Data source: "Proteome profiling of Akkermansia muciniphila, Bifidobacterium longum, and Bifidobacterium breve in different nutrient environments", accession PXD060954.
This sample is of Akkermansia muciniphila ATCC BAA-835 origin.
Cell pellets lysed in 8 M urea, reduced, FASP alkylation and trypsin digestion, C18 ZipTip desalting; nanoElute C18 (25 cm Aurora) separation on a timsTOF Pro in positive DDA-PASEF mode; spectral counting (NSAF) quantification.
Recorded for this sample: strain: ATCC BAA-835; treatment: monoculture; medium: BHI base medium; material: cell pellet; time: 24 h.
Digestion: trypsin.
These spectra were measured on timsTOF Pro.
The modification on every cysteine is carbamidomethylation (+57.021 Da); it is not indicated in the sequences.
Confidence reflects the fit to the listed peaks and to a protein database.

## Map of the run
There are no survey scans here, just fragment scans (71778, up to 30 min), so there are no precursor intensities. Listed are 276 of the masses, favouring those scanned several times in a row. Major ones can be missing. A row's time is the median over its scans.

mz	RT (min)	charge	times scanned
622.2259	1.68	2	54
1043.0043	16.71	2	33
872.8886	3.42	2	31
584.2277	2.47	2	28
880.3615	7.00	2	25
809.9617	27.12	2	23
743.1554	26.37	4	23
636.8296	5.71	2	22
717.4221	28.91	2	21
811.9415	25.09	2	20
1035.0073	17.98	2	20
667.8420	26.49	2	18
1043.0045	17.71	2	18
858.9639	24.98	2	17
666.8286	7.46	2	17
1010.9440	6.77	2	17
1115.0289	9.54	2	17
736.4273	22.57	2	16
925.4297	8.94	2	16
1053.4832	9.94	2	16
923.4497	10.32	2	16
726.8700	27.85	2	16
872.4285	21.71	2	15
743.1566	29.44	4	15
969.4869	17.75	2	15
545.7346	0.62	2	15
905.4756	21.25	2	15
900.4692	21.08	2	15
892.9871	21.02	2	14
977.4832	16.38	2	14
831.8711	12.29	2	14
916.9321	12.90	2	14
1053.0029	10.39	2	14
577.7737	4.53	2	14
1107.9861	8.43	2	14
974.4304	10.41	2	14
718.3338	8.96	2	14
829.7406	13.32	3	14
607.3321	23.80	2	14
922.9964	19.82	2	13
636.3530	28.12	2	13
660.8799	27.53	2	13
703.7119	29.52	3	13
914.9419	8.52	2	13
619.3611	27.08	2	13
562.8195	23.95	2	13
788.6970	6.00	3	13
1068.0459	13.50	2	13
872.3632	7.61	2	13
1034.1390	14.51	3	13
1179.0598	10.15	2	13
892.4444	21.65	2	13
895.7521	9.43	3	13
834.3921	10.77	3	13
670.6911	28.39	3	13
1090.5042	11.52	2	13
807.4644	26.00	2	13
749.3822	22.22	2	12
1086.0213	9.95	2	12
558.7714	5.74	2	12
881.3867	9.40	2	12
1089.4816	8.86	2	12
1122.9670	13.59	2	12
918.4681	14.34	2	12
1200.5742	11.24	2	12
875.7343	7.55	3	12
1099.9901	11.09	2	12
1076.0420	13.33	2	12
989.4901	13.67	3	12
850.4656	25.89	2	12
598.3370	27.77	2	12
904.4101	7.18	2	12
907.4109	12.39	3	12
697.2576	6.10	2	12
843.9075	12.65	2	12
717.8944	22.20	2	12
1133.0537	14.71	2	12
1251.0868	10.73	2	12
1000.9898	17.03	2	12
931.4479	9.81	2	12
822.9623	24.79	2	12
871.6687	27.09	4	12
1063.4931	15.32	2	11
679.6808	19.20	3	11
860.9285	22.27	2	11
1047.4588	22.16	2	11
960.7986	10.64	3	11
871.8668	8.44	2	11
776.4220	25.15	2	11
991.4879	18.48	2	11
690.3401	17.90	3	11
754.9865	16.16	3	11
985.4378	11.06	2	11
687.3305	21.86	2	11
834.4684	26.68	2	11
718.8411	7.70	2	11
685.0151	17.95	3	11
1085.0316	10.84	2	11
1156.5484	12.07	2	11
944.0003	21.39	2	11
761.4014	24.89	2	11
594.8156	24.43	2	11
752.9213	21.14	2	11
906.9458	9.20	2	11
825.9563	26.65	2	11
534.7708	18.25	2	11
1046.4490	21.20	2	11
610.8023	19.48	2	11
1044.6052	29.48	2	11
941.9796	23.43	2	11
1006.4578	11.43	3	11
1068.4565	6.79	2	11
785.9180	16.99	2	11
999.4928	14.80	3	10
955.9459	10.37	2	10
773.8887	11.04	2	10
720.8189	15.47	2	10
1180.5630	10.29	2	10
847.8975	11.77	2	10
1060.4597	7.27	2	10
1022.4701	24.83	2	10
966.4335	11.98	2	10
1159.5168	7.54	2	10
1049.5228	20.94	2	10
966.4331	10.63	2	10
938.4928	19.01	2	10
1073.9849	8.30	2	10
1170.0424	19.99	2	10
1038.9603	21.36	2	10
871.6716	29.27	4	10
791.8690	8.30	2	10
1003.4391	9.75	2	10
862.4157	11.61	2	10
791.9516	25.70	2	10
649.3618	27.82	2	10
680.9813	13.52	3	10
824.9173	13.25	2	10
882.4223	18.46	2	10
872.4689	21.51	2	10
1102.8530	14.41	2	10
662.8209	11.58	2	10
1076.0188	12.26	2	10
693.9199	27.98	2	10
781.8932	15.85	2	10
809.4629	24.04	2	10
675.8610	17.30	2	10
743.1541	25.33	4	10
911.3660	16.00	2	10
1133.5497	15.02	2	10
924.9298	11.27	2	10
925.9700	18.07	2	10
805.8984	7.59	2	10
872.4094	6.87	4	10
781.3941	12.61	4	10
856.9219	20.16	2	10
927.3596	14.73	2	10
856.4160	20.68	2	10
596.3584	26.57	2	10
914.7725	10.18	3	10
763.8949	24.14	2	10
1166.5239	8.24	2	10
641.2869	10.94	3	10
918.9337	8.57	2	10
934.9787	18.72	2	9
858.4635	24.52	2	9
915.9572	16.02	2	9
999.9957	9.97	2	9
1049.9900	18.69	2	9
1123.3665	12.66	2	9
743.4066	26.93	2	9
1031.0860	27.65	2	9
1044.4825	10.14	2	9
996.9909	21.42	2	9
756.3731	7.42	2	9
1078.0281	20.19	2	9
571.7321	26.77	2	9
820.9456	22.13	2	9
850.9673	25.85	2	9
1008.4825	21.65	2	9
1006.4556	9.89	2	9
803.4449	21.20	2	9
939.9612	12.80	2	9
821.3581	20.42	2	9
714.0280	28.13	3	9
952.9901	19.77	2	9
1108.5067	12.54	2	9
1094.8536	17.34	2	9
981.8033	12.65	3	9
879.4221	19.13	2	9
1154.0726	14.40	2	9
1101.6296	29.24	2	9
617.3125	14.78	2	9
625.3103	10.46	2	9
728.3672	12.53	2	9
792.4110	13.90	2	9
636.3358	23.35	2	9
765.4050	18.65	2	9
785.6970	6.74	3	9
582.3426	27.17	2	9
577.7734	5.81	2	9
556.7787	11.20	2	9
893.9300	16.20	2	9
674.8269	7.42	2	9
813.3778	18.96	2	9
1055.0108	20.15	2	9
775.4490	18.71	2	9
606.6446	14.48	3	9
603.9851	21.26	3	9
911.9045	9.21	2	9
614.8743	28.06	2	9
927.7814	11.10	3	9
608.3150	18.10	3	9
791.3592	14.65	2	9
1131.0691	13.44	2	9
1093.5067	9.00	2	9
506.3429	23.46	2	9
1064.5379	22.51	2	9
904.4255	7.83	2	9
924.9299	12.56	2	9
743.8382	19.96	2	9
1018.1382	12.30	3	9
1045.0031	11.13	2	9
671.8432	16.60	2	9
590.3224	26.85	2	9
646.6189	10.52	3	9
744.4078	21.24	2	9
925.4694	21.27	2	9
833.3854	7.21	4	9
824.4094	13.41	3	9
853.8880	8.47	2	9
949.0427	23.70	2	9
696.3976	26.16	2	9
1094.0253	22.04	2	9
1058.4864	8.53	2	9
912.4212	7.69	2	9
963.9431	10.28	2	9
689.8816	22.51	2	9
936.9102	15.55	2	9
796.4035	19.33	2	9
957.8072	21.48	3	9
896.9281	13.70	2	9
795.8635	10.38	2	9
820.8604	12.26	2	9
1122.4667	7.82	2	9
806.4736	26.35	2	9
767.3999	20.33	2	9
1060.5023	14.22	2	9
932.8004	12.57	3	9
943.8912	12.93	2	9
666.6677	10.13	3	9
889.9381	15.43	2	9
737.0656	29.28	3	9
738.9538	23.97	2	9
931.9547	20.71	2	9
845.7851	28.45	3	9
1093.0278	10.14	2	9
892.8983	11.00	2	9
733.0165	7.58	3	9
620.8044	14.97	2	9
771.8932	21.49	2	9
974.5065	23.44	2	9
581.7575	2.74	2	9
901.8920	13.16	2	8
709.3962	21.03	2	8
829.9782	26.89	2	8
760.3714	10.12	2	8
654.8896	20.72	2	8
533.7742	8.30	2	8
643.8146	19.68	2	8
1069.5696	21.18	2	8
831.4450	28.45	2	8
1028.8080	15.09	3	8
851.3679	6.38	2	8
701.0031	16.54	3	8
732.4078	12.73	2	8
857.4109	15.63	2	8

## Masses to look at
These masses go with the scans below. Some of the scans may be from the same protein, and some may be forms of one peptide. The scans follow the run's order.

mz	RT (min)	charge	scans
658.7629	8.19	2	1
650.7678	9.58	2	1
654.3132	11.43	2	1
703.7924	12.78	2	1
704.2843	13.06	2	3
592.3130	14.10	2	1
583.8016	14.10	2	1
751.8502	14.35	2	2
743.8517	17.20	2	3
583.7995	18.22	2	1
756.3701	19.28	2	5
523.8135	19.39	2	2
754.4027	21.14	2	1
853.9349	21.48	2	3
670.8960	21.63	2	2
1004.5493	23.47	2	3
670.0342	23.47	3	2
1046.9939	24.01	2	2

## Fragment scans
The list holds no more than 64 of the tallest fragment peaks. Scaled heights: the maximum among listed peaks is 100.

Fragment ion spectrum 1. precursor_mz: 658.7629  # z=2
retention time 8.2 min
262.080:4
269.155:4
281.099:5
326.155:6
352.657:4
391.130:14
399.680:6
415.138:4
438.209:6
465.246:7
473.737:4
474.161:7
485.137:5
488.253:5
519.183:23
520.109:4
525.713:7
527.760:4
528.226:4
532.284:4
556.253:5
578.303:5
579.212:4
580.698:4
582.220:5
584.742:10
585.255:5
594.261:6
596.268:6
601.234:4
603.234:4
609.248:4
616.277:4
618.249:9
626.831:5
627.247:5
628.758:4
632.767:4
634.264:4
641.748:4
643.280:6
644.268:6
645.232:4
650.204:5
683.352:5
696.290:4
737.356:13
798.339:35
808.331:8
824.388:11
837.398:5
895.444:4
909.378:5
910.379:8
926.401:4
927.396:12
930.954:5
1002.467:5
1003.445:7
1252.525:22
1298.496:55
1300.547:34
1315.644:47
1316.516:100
Fragment assignments: 594.261 y_5, 798.339 y_7, 399.680 y_7++, 926.401 y_8, 528.226 y_9++, 585.255 y_10++, 391.130 b_3, 519.183 b_4, 909.378 y_8-NH3
Peptide call: M(ox)NEQFGEGTCK
Reliability: firm, 99%

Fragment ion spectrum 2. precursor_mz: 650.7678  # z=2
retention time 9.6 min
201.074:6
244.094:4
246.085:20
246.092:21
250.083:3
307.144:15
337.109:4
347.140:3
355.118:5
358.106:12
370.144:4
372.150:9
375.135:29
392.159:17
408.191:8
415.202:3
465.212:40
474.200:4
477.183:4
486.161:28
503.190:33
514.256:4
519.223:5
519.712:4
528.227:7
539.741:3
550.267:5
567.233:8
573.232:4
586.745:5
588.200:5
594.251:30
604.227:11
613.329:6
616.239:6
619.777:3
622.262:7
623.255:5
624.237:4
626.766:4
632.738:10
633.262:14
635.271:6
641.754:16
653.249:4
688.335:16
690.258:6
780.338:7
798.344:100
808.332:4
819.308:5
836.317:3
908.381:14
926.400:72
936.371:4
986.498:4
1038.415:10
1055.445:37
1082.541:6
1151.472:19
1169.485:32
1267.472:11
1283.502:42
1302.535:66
Relative to scan 1, the neutral mass is about 15.99 Da lighter. Recurring here: that scan's y_5, y_7, y_8 and y_9++. Moved by the same mass: that scan's b_3 to 375.135, b_4 to 503.190.
Fragment assignments: 307.144 y_2, 408.191 y_3, 465.212 y_4, 594.251 y_5, 798.344 y_7, 926.400 y_8, 1055.445 y_9, 528.227 y_9++, 1169.485 y_10, 246.092 b_2, 375.135 b_3, 503.190 b_4, 836.317 b_7, 633.262 y_6-H2O, 780.338 y_7-H2O, 908.381 y_8-H2O, 1038.415 y_9-NH3, 519.223 y_9-H2O++, 519.712 y_9-NH3++, 1151.472 y_10-H2O, 358.106 b_3-NH3, 486.161 b_4-NH3, 690.258 b_6-NH3, 819.308 b_7-NH3, 347.140 a_3, 808.332 a_7, 641.754 p-H2O++, 244.094 int. NE, 372.150 int. NEQ
Peptide call: MNEQFGEGTCK
Reliability: firm, 99%

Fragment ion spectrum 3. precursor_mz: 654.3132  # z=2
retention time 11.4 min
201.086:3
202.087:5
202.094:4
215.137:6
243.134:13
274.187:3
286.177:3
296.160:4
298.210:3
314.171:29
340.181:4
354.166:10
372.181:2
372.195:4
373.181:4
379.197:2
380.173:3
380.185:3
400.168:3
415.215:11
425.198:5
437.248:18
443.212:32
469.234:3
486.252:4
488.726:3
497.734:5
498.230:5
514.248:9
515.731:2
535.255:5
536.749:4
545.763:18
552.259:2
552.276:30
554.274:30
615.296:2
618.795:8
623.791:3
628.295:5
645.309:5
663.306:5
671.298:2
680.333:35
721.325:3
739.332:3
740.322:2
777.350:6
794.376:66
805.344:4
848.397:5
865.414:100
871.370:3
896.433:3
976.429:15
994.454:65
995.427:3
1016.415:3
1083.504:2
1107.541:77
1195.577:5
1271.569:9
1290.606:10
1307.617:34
Fragment assignments: 274.187 y_2, 437.248 y_3, 552.276 y_4, 680.333 y_5, 794.376 y_6, 865.414 y_7, 994.454 y_8, 497.734 y_8++, 1107.541 y_9, 554.274 y_9++, 618.795 y_10++, 201.086 b_2, 314.171 b_3, 443.212 b_4, 514.248 b_5, 628.295 b_6, 871.370 b_8, 535.255 y_4-NH3, 663.306 y_5-NH3, 777.350 y_6-NH3, 848.397 y_7-NH3, 488.726 y_8-H2O++, 545.763 y_9-NH3++, 296.160 b_3-H2O, 425.198 b_4-H2O, 739.332 b_7-NH3, 1016.415 b_9-H2O, 286.177 a_3, 415.215 a_4, 486.252 a_5, 645.309 p-H2O++, 1307.617 p, 215.137 int. EL-CO, 243.134 int. EL
Peptide call: AELEANQDYVR
Reliability: firm, 99%

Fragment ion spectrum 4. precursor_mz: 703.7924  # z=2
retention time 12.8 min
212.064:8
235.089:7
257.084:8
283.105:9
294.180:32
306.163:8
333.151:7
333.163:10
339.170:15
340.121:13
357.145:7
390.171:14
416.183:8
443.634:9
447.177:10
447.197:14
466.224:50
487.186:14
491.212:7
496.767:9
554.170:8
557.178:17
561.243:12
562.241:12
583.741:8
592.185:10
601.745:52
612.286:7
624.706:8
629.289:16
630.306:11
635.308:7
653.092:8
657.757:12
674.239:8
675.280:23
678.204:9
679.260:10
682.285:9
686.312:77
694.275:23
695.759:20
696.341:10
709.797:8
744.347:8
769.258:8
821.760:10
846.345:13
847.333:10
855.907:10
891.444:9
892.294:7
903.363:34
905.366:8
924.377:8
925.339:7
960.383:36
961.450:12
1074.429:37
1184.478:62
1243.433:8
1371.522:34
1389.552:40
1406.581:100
Fragment assignments: 294.180 y_2, 466.224 y_4, 629.289 y_5, 686.312 y_6, 846.345 y_7, 903.363 y_8, 960.383 y_9, 1074.429 y_10, 601.745 y_11++, 675.280 y_12++, 333.151 b_3, 447.197 b_4, 561.243 b_6, 1184.478 y_11-H2O, 1243.433 b_12-NH3, 1406.581 p
Peptide call: GFQNGGCGYGDFK
Reliability: firm, 99%

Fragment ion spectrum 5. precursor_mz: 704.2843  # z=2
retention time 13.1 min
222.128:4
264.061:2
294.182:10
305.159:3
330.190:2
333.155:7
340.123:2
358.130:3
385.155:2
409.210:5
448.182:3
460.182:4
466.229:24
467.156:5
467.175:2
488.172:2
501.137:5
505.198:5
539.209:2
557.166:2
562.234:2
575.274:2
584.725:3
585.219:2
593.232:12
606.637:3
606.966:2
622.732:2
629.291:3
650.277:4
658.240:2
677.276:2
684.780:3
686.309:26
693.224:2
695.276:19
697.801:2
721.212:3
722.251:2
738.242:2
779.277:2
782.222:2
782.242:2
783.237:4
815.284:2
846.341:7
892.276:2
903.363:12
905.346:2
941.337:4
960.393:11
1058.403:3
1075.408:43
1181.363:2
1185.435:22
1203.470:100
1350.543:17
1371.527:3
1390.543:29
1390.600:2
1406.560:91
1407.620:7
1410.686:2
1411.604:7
Compared with scan 4, this peptide measures about 0.98 Da heavier. Recurring here: scan 4's b_3, y_2, y_4, y_5, y_6, y_7, y_8 and y_9. Moved by the same mass: scan 4's b_4 to 448.182, b_6 to 562.234, y_10 to 1075.408.
Fragment assignments: 294.182 y_2, 409.210 y_3, 466.229 y_4, 629.291 y_5, 686.309 y_6, 846.341 y_7, 903.363 y_8, 960.393 y_9, 1075.408 y_10, 1203.470 y_11, 1350.543 y_12, 333.155 b_3, 448.182 b_4, 505.198 b_5, 562.234 b_6, 722.251 b_7, 779.277 b_8, 1058.403 y_10-NH3, 593.232 y_11-H2O++, 488.172 b_5-NH3, 305.159 a_3, 695.276 p-H2O++
Peptide call: GFQN(deam)GGCGYGDFK
Reliability: firm, 99%

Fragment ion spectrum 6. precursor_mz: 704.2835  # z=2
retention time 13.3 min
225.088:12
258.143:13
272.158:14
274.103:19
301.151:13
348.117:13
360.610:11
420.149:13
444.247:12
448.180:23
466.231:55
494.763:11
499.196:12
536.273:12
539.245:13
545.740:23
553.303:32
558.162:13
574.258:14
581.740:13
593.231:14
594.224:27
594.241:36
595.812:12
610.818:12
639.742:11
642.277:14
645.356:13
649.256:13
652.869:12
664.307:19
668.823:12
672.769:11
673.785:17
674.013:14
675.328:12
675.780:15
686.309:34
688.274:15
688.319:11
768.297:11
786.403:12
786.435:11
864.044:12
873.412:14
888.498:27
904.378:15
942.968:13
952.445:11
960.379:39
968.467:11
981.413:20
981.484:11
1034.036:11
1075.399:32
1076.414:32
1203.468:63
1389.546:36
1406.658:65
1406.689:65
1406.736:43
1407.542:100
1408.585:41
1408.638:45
The same precursor as scan 5 and at about the same time. Recurring here: scan 5's b_4, y_4, y_6, y_9, y_10 and y_11.
Fragment assignments: 466.231 y_4, 686.309 y_6, 960.379 y_9, 1075.399 y_10, 1203.468 y_11, 675.780 y_12++, 448.180 b_4, 593.231 y_11-H2O++
Peptide call: GFQN(deam)GGCGYGDFK
Reliability: firm, 99%

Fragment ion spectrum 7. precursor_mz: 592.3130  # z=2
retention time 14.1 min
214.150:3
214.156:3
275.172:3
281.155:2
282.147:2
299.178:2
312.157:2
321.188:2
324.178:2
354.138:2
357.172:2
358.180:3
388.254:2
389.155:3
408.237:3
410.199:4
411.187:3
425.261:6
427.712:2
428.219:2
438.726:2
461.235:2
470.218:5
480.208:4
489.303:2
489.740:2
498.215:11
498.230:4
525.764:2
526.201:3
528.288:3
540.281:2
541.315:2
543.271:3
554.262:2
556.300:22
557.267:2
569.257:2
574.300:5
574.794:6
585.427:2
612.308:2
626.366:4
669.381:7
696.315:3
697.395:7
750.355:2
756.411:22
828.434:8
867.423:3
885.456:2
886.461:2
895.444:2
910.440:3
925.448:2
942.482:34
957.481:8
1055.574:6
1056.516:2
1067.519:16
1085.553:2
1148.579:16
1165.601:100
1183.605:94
Fragment assignments: 425.261 y_3, 556.300 y_4, 669.381 y_5, 756.411 y_6, 885.456 y_7, 942.482 y_8, 1055.574 y_9, 528.288 y_9++, 428.219 b_4, 408.237 y_3-NH3, 925.448 y_8-NH3, 281.155 b_3-H2O, 282.147 b_3-NH3, 410.199 b_4-H2O, 411.187 b_4-NH3, 498.215 b_5-NH3, 214.156 a_2
Peptide call: QIGESLMLHR
Reliability: firm, 99%

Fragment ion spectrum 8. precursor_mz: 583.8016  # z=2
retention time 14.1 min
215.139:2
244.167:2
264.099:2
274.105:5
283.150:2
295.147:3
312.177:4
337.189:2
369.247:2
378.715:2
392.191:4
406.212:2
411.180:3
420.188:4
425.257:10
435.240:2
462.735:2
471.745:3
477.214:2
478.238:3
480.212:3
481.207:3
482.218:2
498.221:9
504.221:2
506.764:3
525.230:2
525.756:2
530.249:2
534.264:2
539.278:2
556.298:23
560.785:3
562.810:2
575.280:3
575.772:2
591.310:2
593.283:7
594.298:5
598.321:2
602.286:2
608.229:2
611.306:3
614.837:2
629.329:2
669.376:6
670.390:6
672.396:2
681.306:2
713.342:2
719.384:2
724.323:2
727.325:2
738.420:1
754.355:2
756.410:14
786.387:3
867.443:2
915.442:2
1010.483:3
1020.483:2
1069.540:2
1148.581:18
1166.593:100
Against scan 7, the neutral mass is about 17.02 Da lighter. Shared peaks include that scan's y_3, y_4, y_5 and y_6.
Fragment assignments: 312.177 y_2, 425.257 y_3, 556.298 y_4, 669.376 y_5, 756.410 y_6, 378.715 y_6++, 471.745 y_8++, 411.180 b_4, 498.221 b_5, 611.306 b_6, 295.147 y_2-NH3, 539.278 y_4-NH3, 738.420 y_6-H2O, 867.443 y_7-H2O, 462.735 y_8-H2O++, 480.212 b_5-H2O, 593.283 b_6-H2O, 724.323 b_7-H2O, 575.280 p-NH3++, 1166.593 p
Peptide call: (pyro)-QIGESLMLHR
Reliability: firm, 99%

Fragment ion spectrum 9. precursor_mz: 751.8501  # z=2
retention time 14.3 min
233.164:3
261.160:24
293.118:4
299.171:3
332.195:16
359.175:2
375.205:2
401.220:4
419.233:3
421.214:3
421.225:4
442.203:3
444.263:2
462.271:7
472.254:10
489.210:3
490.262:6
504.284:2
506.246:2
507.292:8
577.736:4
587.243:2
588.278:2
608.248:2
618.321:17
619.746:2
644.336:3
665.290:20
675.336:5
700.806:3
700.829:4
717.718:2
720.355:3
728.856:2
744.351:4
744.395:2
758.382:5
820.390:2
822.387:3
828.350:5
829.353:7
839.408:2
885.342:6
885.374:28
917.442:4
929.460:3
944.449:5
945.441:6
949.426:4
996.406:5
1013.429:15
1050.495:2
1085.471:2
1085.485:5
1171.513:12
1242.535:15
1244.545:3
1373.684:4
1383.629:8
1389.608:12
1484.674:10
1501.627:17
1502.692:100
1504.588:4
Fragment assignments: 421.225 y_3, 665.290 y_5, 828.350 y_6, 885.374 y_7, 1013.429 y_8, 1171.513 y_10, 1242.535 y_11, 1389.608 y_12, 261.160 b_2, 332.195 b_3, 419.233 b_4, 490.262 b_5, 618.321 b_6, 675.336 b_7, 996.406 y_8-NH3, 577.736 y_10-NH3++, 401.220 b_4-H2O, 472.254 b_5-H2O, 820.390 b_8-H2O, 949.426 b_9-H2O, 233.164 a_2, 462.271 a_5, 1502.692 p
Peptide call: LFASAQGYEDM(ox)VR
Reliability: firm, 99%

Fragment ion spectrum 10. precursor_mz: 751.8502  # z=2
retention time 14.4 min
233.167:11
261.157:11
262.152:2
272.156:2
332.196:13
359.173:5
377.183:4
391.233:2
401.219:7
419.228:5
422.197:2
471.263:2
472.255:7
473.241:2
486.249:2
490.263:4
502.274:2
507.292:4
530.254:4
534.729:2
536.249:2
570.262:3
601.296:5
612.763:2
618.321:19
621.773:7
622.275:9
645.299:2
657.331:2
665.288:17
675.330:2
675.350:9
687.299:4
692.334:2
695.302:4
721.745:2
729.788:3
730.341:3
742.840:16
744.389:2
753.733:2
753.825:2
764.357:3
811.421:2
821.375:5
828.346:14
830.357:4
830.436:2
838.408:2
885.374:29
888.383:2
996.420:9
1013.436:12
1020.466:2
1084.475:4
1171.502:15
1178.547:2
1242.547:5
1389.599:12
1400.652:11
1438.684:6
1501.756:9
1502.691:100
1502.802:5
Same precursor as scan 9 and at about the same time. Shared peaks include scan 9's b_7, y_5, y_6, y_7, y_8, y_10, y_11 and y_12.
Fragment assignments: 536.249 y_4, 665.288 y_5, 828.346 y_6, 885.374 y_7, 1013.436 y_8, 1084.475 y_9, 1171.502 y_10, 1242.547 y_11, 621.773 y_11++, 1389.599 y_12, 695.302 y_12++, 261.157 b_2, 332.196 b_3, 419.228 b_4, 490.263 b_5, 618.321 b_6, 675.350 b_7, 838.408 b_8, 764.357 y_6-CH4SO, 996.420 y_8-NH3, 1020.466 y_9-CH4SO, 1178.547 y_11-CH4SO, 612.763 y_11-H2O++, 401.219 b_4-H2O, 472.255 b_5-H2O, 601.296 b_6-NH3, 657.331 b_7-H2O, 821.375 b_8-NH3, 233.167 a_2, 391.233 a_4, 742.840 p-H2O++, 1502.691 p, 377.183 int. FASA, 622.275 y_11++ isotope
Peptide call: LFASAQGYEDM(ox)VR
Reliability: firm, 99%

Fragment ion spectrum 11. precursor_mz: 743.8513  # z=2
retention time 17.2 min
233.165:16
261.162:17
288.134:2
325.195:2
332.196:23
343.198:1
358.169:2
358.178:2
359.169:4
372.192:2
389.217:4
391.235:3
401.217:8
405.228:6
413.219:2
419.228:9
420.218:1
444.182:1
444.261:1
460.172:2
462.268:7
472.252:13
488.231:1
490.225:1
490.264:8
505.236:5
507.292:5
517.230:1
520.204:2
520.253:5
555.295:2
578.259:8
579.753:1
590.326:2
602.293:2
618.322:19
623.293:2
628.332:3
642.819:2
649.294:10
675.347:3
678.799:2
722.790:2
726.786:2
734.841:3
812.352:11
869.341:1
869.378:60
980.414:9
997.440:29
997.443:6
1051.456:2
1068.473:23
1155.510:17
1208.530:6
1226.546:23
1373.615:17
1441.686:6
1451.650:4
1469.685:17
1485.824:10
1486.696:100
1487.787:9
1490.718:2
Relative to scan 9, this peptide measures about 16.00 Da lighter. The peaks in common include that scan's b_2, b_3, b_4, b_5, b_6 and b_7. Shifted by that mass: scan 9's y_3 to 405.228, y_5 to 649.294, y_6 to 812.352, y_7 to 869.378, y_8 to 997.440.
Fragment assignments: 405.228 y_3, 520.253 y_4, 649.294 y_5, 812.352 y_6, 869.378 y_7, 997.440 y_8, 1068.473 y_9, 1155.510 y_10, 578.259 y_10++, 1226.546 y_11, 1373.615 y_12, 261.162 b_2, 332.196 b_3, 419.228 b_4, 490.264 b_5, 618.322 b_6, 675.347 b_7, 980.414 y_8-NH3, 1051.456 y_9-NH3, 1208.530 y_11-H2O, 678.799 y_12-NH3++, 401.217 b_4-H2O, 472.252 b_5-H2O, 233.165 a_2, 391.235 a_4, 462.268 a_5, 590.326 a_6, 734.841 p-H2O++, 1486.696 p, 358.169 int. ASAQ
Peptide call: LFASAQGYEDMVR
Reliability: firm, 99%

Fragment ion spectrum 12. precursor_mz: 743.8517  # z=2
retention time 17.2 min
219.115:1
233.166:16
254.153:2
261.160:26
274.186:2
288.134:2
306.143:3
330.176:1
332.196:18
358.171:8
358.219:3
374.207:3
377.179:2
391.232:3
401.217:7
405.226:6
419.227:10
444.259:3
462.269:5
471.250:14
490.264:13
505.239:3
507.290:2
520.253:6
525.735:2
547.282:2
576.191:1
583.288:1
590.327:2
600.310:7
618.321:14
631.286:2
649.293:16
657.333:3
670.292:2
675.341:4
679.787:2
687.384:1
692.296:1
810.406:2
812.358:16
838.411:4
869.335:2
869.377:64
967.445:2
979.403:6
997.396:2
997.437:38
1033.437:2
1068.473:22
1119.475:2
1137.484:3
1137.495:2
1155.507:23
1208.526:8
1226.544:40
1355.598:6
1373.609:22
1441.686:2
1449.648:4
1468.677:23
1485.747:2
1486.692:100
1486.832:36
The same precursor as scan 11 and at about the same time. Recurring here: that scan's y_5, y_6, y_7, y_8, y_9, y_10, y_11 and y_12.
Fragment assignments: 274.186 y_2, 405.226 y_3, 520.253 y_4, 649.293 y_5, 812.358 y_6, 869.377 y_7, 997.437 y_8, 1068.473 y_9, 1155.507 y_10, 1226.544 y_11, 1373.609 y_12, 261.160 b_2, 332.196 b_3, 419.227 b_4, 490.264 b_5, 618.321 b_6, 675.341 b_7, 838.411 b_8, 967.445 b_9, 631.286 y_5-H2O, 525.735 y_9-H2O++, 1137.495 y_10-H2O, 1208.526 y_11-H2O, 1355.598 y_12-H2O, 401.217 b_4-H2O, 600.310 b_6-H2O, 657.333 b_7-H2O, 233.166 a_2, 391.232 a_4, 462.269 a_5, 590.327 a_6, 810.406 a_8, 1486.692 p, 288.134 int. FAS-H2O, 306.143 int. FAS, 358.171 int. ASAQ, 377.179 int. FASA
Peptide call: LFASAQGYEDMVR
Reliability: firm, 99%

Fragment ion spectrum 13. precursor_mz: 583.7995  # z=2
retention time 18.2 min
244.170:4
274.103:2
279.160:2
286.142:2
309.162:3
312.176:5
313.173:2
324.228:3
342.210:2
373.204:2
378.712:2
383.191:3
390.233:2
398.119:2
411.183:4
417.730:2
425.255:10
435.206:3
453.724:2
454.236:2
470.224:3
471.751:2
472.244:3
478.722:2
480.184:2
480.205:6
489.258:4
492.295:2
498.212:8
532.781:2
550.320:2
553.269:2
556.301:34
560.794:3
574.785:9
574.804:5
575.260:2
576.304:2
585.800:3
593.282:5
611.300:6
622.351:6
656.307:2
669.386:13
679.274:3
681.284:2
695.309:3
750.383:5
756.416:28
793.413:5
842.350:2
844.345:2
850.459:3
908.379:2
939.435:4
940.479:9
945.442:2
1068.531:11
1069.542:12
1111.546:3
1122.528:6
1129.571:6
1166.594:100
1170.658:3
The same precursor as scan 8, but 4 min later. The peaks in common include that scan's b_6, y_2, y_3, y_4, y_5, y_6, y_6++ and y_8++.
Fragment assignments: 312.176 y_2, 425.255 y_3, 556.301 y_4, 669.386 y_5, 756.416 y_6, 378.712 y_6++, 471.751 y_8++, 411.183 b_4, 498.212 b_5, 611.300 b_6, 480.205 b_5-H2O, 593.282 b_6-H2O, 383.191 a_4, 470.224 a_5, 574.804 p-H2O++, 1166.594 p, 274.103 int. GES
Peptide call: (pyro)-QIGESLMLHR
Reliability: firm, 99%

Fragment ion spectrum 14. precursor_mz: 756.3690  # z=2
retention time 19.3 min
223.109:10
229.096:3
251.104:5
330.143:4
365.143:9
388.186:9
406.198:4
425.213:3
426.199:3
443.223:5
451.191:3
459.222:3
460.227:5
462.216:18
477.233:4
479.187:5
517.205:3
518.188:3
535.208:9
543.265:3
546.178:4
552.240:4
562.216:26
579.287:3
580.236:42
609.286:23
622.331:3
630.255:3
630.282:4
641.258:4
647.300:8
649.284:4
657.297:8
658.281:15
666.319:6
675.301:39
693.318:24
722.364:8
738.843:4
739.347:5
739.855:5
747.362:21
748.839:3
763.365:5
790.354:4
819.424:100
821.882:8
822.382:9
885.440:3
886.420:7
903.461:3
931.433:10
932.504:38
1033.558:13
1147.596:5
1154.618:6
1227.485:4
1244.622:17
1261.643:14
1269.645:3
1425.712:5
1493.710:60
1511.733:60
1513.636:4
Fragment assignments: 462.216 y_4, 609.286 y_5, 722.364 y_6, 819.424 y_7, 932.504 y_8, 1033.558 y_9, 1147.596 y_10, 1261.643 y_11, 251.104 b_2, 365.143 b_3, 479.187 b_4, 580.236 b_5, 693.318 b_6, 903.461 b_8, 1244.622 y_11-NH3, 562.216 b_5-H2O, 675.301 b_6-H2O, 885.440 b_8-H2O, 886.420 b_8-NH3, 223.109 a_2, 451.191 a_4, 552.240 a_5, 747.362 p-H2O++, 1511.733 p, 443.223 int. NNTL
Peptide call: SYNNTLPIFGEEK
Reliability: firm, 99%

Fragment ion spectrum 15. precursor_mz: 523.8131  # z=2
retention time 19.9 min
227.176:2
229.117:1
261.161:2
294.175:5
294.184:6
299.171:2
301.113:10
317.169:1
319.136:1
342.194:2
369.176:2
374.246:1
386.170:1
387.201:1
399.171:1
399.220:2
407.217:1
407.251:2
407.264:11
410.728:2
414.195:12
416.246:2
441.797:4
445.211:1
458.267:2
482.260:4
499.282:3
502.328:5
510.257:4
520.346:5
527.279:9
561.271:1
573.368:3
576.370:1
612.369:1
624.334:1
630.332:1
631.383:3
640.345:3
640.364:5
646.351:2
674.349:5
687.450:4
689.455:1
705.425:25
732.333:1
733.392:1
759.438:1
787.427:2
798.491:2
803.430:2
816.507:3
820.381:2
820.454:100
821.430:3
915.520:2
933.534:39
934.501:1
Fragment assignments: 294.184 y_2, 407.264 y_3, 520.346 y_4, 705.425 y_6, 820.454 y_7, 410.728 y_7++, 933.534 y_8, 227.176 b_2, 399.220 b_4, 527.279 b_5, 640.364 b_6, 631.383 y_5-NH3, 803.430 y_7-NH3, 915.520 y_8-H2O, 458.267 y_8-H2O++, 510.257 b_5-NH3, 499.282 a_5, 612.369 a_6, 229.117 int. LD, 299.171 int. GQI, 301.113 int. DGQ, 414.195 int. LDGQ
Peptide call: ILDGQILFK
Reliability: firm, 99%

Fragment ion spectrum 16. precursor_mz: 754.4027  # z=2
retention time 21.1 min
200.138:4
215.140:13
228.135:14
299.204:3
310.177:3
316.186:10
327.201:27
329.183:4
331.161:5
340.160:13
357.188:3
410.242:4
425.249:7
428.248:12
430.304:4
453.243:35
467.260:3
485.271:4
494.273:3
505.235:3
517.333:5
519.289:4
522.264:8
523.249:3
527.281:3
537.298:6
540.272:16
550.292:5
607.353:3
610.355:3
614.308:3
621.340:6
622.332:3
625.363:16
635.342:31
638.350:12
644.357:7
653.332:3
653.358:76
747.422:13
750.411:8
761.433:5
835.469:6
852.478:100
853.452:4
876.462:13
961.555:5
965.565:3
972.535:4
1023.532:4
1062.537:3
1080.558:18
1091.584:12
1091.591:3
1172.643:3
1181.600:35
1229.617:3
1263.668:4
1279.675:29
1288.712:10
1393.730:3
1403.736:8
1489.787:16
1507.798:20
Fragment assignments: 430.304 y_4, 517.333 y_5, 747.422 y_7, 876.462 y_8, 1023.532 y_9, 1080.558 y_10, 1181.600 y_11, 228.135 b_2, 327.201 b_3, 428.248 b_4, 485.271 b_5, 1062.537 y_10-H2O, 310.177 b_3-NH3, 410.242 b_4-H2O, 467.260 b_5-H2O, 200.138 a_2, 299.204 a_3, 1507.798 p
Peptide call: NLVTGFETESGLLK
Reliability: firm, 99%

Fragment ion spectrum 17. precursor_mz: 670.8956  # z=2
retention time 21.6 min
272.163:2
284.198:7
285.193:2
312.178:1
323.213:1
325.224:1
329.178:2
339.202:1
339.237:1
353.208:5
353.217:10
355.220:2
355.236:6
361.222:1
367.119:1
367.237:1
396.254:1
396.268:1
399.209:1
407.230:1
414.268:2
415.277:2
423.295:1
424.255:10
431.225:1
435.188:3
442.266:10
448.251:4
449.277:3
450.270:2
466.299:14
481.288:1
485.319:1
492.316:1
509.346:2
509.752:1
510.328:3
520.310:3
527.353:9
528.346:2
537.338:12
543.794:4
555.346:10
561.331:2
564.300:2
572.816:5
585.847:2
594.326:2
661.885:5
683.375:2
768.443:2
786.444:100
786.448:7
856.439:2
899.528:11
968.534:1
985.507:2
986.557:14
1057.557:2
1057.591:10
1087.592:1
Fragment assignments: 361.222 y_3, 448.251 y_4, 561.331 y_5, 786.448 y_7, 899.528 y_8, 450.270 y_8++, 986.557 y_9, 1057.591 y_10, 585.847 y_11++, 284.198 b_3, 355.236 b_4, 442.266 b_5, 555.346 b_6, 431.225 y_4-NH3, 768.443 y_7-H2O, 968.534 y_9-H2O, 424.255 b_5-H2O, 537.338 b_6-H2O, 414.268 a_5, 527.353 a_6, 661.885 p-H2O++, 339.202 int. IPQ
Peptide call: GLLASIPQLSSVR
Reliability: firm, 99%

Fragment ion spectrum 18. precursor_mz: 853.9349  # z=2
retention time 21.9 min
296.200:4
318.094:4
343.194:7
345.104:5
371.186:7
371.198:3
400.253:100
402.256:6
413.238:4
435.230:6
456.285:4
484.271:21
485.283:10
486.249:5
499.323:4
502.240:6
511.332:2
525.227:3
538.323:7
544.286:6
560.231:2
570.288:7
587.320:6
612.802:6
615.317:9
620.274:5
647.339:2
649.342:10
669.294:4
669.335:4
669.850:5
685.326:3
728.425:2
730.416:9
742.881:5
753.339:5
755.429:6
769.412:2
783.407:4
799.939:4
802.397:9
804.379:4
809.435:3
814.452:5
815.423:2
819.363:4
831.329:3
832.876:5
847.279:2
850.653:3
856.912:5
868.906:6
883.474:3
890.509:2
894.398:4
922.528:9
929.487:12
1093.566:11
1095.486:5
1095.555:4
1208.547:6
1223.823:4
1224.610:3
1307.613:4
Fragment assignments: 400.253 y_4, 499.323 y_5, 814.452 y_8, 929.487 y_9, 371.198 b_4, 484.271 b_5, 615.317 b_6, 1095.486 b_10, 1208.547 b_11, 1307.613 b_12, 343.194 a_4, 587.320 a_6, 318.094 int. DSD, 413.238 int. ADIL
Peptide call: AADILMYDSDLVPVGK
Reliability: firm, 99%

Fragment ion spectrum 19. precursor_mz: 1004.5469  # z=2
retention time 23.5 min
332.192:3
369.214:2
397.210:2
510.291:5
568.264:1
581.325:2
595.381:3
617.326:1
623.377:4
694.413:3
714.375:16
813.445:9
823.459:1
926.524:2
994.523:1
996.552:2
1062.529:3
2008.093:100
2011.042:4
Fragment assignments: 332.192 y_3, 617.326 y_6, 714.375 y_7, 813.445 y_8, 926.524 y_9, 397.210 b_4, 510.291 b_5, 623.377 b_6, 694.413 b_7, 823.459 b_8, 369.214 a_4, 595.381 a_6, 2008.093 p, 581.325 int. PDALIA
Peptide call: LPDALIAESTAIVPGLDGQK
Reliability: firm, 99%

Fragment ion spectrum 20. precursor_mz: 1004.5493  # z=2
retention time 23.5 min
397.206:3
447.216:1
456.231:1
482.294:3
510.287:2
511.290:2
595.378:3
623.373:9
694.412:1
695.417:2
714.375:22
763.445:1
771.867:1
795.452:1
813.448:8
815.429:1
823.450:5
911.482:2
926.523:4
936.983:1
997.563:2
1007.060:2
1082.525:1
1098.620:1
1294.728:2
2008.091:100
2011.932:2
The same precursor as scan 19 and at about the same time. Shared peaks include scan 19's b_4, b_5, b_6, b_7, b_8, y_7, y_8 and y_9.
Fragment assignments: 447.216 y_4, 714.375 y_7, 813.448 y_8, 926.523 y_9, 997.563 y_10, 1098.620 y_11, 397.206 b_4, 510.287 b_5, 623.373 b_6, 694.412 b_7, 823.450 b_8, 1294.728 b_13, 482.294 a_5, 595.378 a_6, 795.452 a_8, 2008.091 p
Peptide call: LPDALIAESTAIVPGLDGQK
Reliability: firm, 99%

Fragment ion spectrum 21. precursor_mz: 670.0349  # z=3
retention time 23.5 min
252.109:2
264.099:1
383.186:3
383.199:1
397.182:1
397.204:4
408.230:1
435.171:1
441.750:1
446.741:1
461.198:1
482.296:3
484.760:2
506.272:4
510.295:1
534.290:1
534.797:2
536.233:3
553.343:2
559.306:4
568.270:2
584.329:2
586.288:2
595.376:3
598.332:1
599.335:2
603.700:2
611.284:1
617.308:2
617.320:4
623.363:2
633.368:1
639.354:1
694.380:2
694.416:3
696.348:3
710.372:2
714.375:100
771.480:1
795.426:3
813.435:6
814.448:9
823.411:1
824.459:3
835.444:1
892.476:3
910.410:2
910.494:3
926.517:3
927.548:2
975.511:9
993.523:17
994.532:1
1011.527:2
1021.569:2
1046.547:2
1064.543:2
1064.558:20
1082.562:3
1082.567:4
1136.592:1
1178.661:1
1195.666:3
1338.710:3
Same neutral mass as scan 20, at another charge and at about the same time. The peaks in common include that scan's b_4, b_5, b_6, b_7, y_7, y_8 and y_9.
Fragment assignments: 617.320 y_6, 714.375 y_7, 813.435 y_8, 926.517 y_9, 397.204 b_4, 510.295 b_5, 623.363 b_6, 694.416 b_7, 910.494 b_9, 1011.527 b_10, 1082.567 b_11, 1195.666 b_12, 795.426 y_8-H2O, 584.329 y_12-H2O++, 892.476 b_9-H2O, 993.523 b_10-H2O, 1064.558 b_11-H2O, 482.296 a_5, 595.376 a_6, 568.270 int. PGLDGQ, 994.532 b_10-H2O isotope
Peptide call: LPDALIAESTAIVPGLDGQK
Reliability: good, 90%

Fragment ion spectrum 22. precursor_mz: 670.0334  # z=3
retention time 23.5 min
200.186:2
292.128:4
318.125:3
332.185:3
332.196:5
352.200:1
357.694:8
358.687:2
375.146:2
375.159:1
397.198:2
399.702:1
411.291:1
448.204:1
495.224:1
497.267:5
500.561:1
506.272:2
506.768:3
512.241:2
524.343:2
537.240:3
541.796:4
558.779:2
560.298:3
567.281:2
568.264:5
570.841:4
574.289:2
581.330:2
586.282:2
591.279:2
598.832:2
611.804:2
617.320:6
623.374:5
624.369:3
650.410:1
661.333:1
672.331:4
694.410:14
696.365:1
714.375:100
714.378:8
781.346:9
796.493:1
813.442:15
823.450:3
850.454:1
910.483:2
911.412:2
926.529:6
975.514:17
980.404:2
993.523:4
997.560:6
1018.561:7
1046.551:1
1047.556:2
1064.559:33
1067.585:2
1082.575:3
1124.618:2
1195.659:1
Same neutral mass as scan 19, in a different charge state and at about the same time. Shared peaks include scan 19's b_6, b_7, b_8, y_3, y_6, y_7, y_8 and y_9.
Fragment assignments: 332.196 y_3, 560.298 y_5, 617.320 y_6, 714.378 y_7, 357.694 y_7++, 813.442 y_8, 926.529 y_9, 997.560 y_10, 623.374 b_6, 694.410 b_7, 823.450 b_8, 910.483 b_9, 1082.575 b_11, 1195.659 b_12, 696.365 y_7-H2O, 993.523 b_10-H2O, 1064.559 b_11-H2O, 581.330 int. PDALIA
Peptide call: LPDALIAESTAIVPGLDGQK
Reliability: firm, 99%

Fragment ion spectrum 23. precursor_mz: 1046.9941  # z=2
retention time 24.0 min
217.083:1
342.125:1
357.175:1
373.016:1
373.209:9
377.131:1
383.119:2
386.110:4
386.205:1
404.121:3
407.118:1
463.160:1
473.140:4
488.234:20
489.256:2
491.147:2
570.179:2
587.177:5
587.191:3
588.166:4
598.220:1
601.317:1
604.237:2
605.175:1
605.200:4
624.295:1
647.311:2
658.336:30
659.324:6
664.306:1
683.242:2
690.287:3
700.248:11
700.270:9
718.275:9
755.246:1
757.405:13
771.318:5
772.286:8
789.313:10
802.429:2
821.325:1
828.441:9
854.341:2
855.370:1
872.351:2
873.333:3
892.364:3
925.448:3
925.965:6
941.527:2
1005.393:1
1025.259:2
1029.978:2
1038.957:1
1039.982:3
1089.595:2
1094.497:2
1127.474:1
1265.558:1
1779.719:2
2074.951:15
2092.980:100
Fragment assignments: 373.209 y_3, 488.234 y_4, 601.317 y_5, 658.336 y_6, 757.405 y_7, 828.441 y_8, 941.527 y_9, 925.448 y_17++, 404.121 b_3, 491.147 b_4, 605.200 b_5, 718.275 b_6, 789.313 b_7, 1005.393 b_9, 1265.558 b_11, 386.110 b_3-H2O, 473.140 b_4-H2O, 587.191 b_5-H2O, 588.166 b_5-NH3, 700.270 b_6-H2O, 771.318 b_7-H2O, 772.286 b_7-NH3, 872.351 b_8-H2O, 873.333 b_8-NH3, 463.160 a_4, 690.287 a_6, 2092.980 p, 342.125 int. DPE
Peptide call: ENCSNLATDFLAVGLDPEK
Reliability: firm, 98%

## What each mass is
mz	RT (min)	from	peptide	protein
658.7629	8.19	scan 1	M(ox)NEQFGEGTCK	trpS
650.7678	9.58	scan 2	MNEQFGEGTCK	trpS
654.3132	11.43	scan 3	AELEANQDYVR	trpS
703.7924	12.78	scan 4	GFQNGGCGYGDFK	trpS
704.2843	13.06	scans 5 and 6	GFQN(deam)GGCGYGDFK	trpS
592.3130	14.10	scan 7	QIGESLMLHR	Oligopeptide/dipeptide ABC transporter, ATPase subunit (B2UN55)
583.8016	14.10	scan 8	(pyro)-QIGESLMLHR	Oligopeptide/dipeptide ABC transporter, ATPase subunit (B2UN55)
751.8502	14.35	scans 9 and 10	LFASAQGYEDM(ox)VR	trpS
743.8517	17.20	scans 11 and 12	LFASAQGYEDMVR	trpS
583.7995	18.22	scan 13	(pyro)-QIGESLMLHR	Oligopeptide/dipeptide ABC transporter, ATPase subunit (B2UN55)
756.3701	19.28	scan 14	SYNNTLPIFGEEK	trpS
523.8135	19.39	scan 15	ILDGQILFK	Oligopeptide/dipeptide ABC transporter, ATPase subunit (B2UN55)
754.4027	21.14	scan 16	NLVTGFETESGLLK	Oligopeptide/dipeptide ABC transporter, ATPase subunit (B2UN55)
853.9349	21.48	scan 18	AADILMYDSDLVPVGK	trpS
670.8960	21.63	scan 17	GLLASIPQLSSVR	Oligopeptide/dipeptide ABC transporter, ATPase subunit (B2UN55)
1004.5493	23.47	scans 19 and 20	LPDALIAESTAIVPGLDGQK	trpS
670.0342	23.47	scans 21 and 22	LPDALIAESTAIVPGLDGQK	trpS
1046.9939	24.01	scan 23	ENCSNLATDFLAVGLDPEK	trpS

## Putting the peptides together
- Scans 1, 2, 3, 4, 5, 6, 9, 10, 11, 12, 14, 18, 19, 20, 21, 22 and 23: 8 peptides of Tryptophan--tRNA ligase (trpS, B2ULC6). These scans cover residues 55-73, 129-144, 160-190, 194-206, 239-264 and 283-293 of its 321 residues.
- Scans 7, 8, 13, 15, 16 and 17: 4 peptides of Oligopeptide/dipeptide ABC transporter, ATPase subunit (Amuc_1852, B2UN55). These scans cover residues 10-23, 66-74, 114-123 and 255-267 of its 325 residues.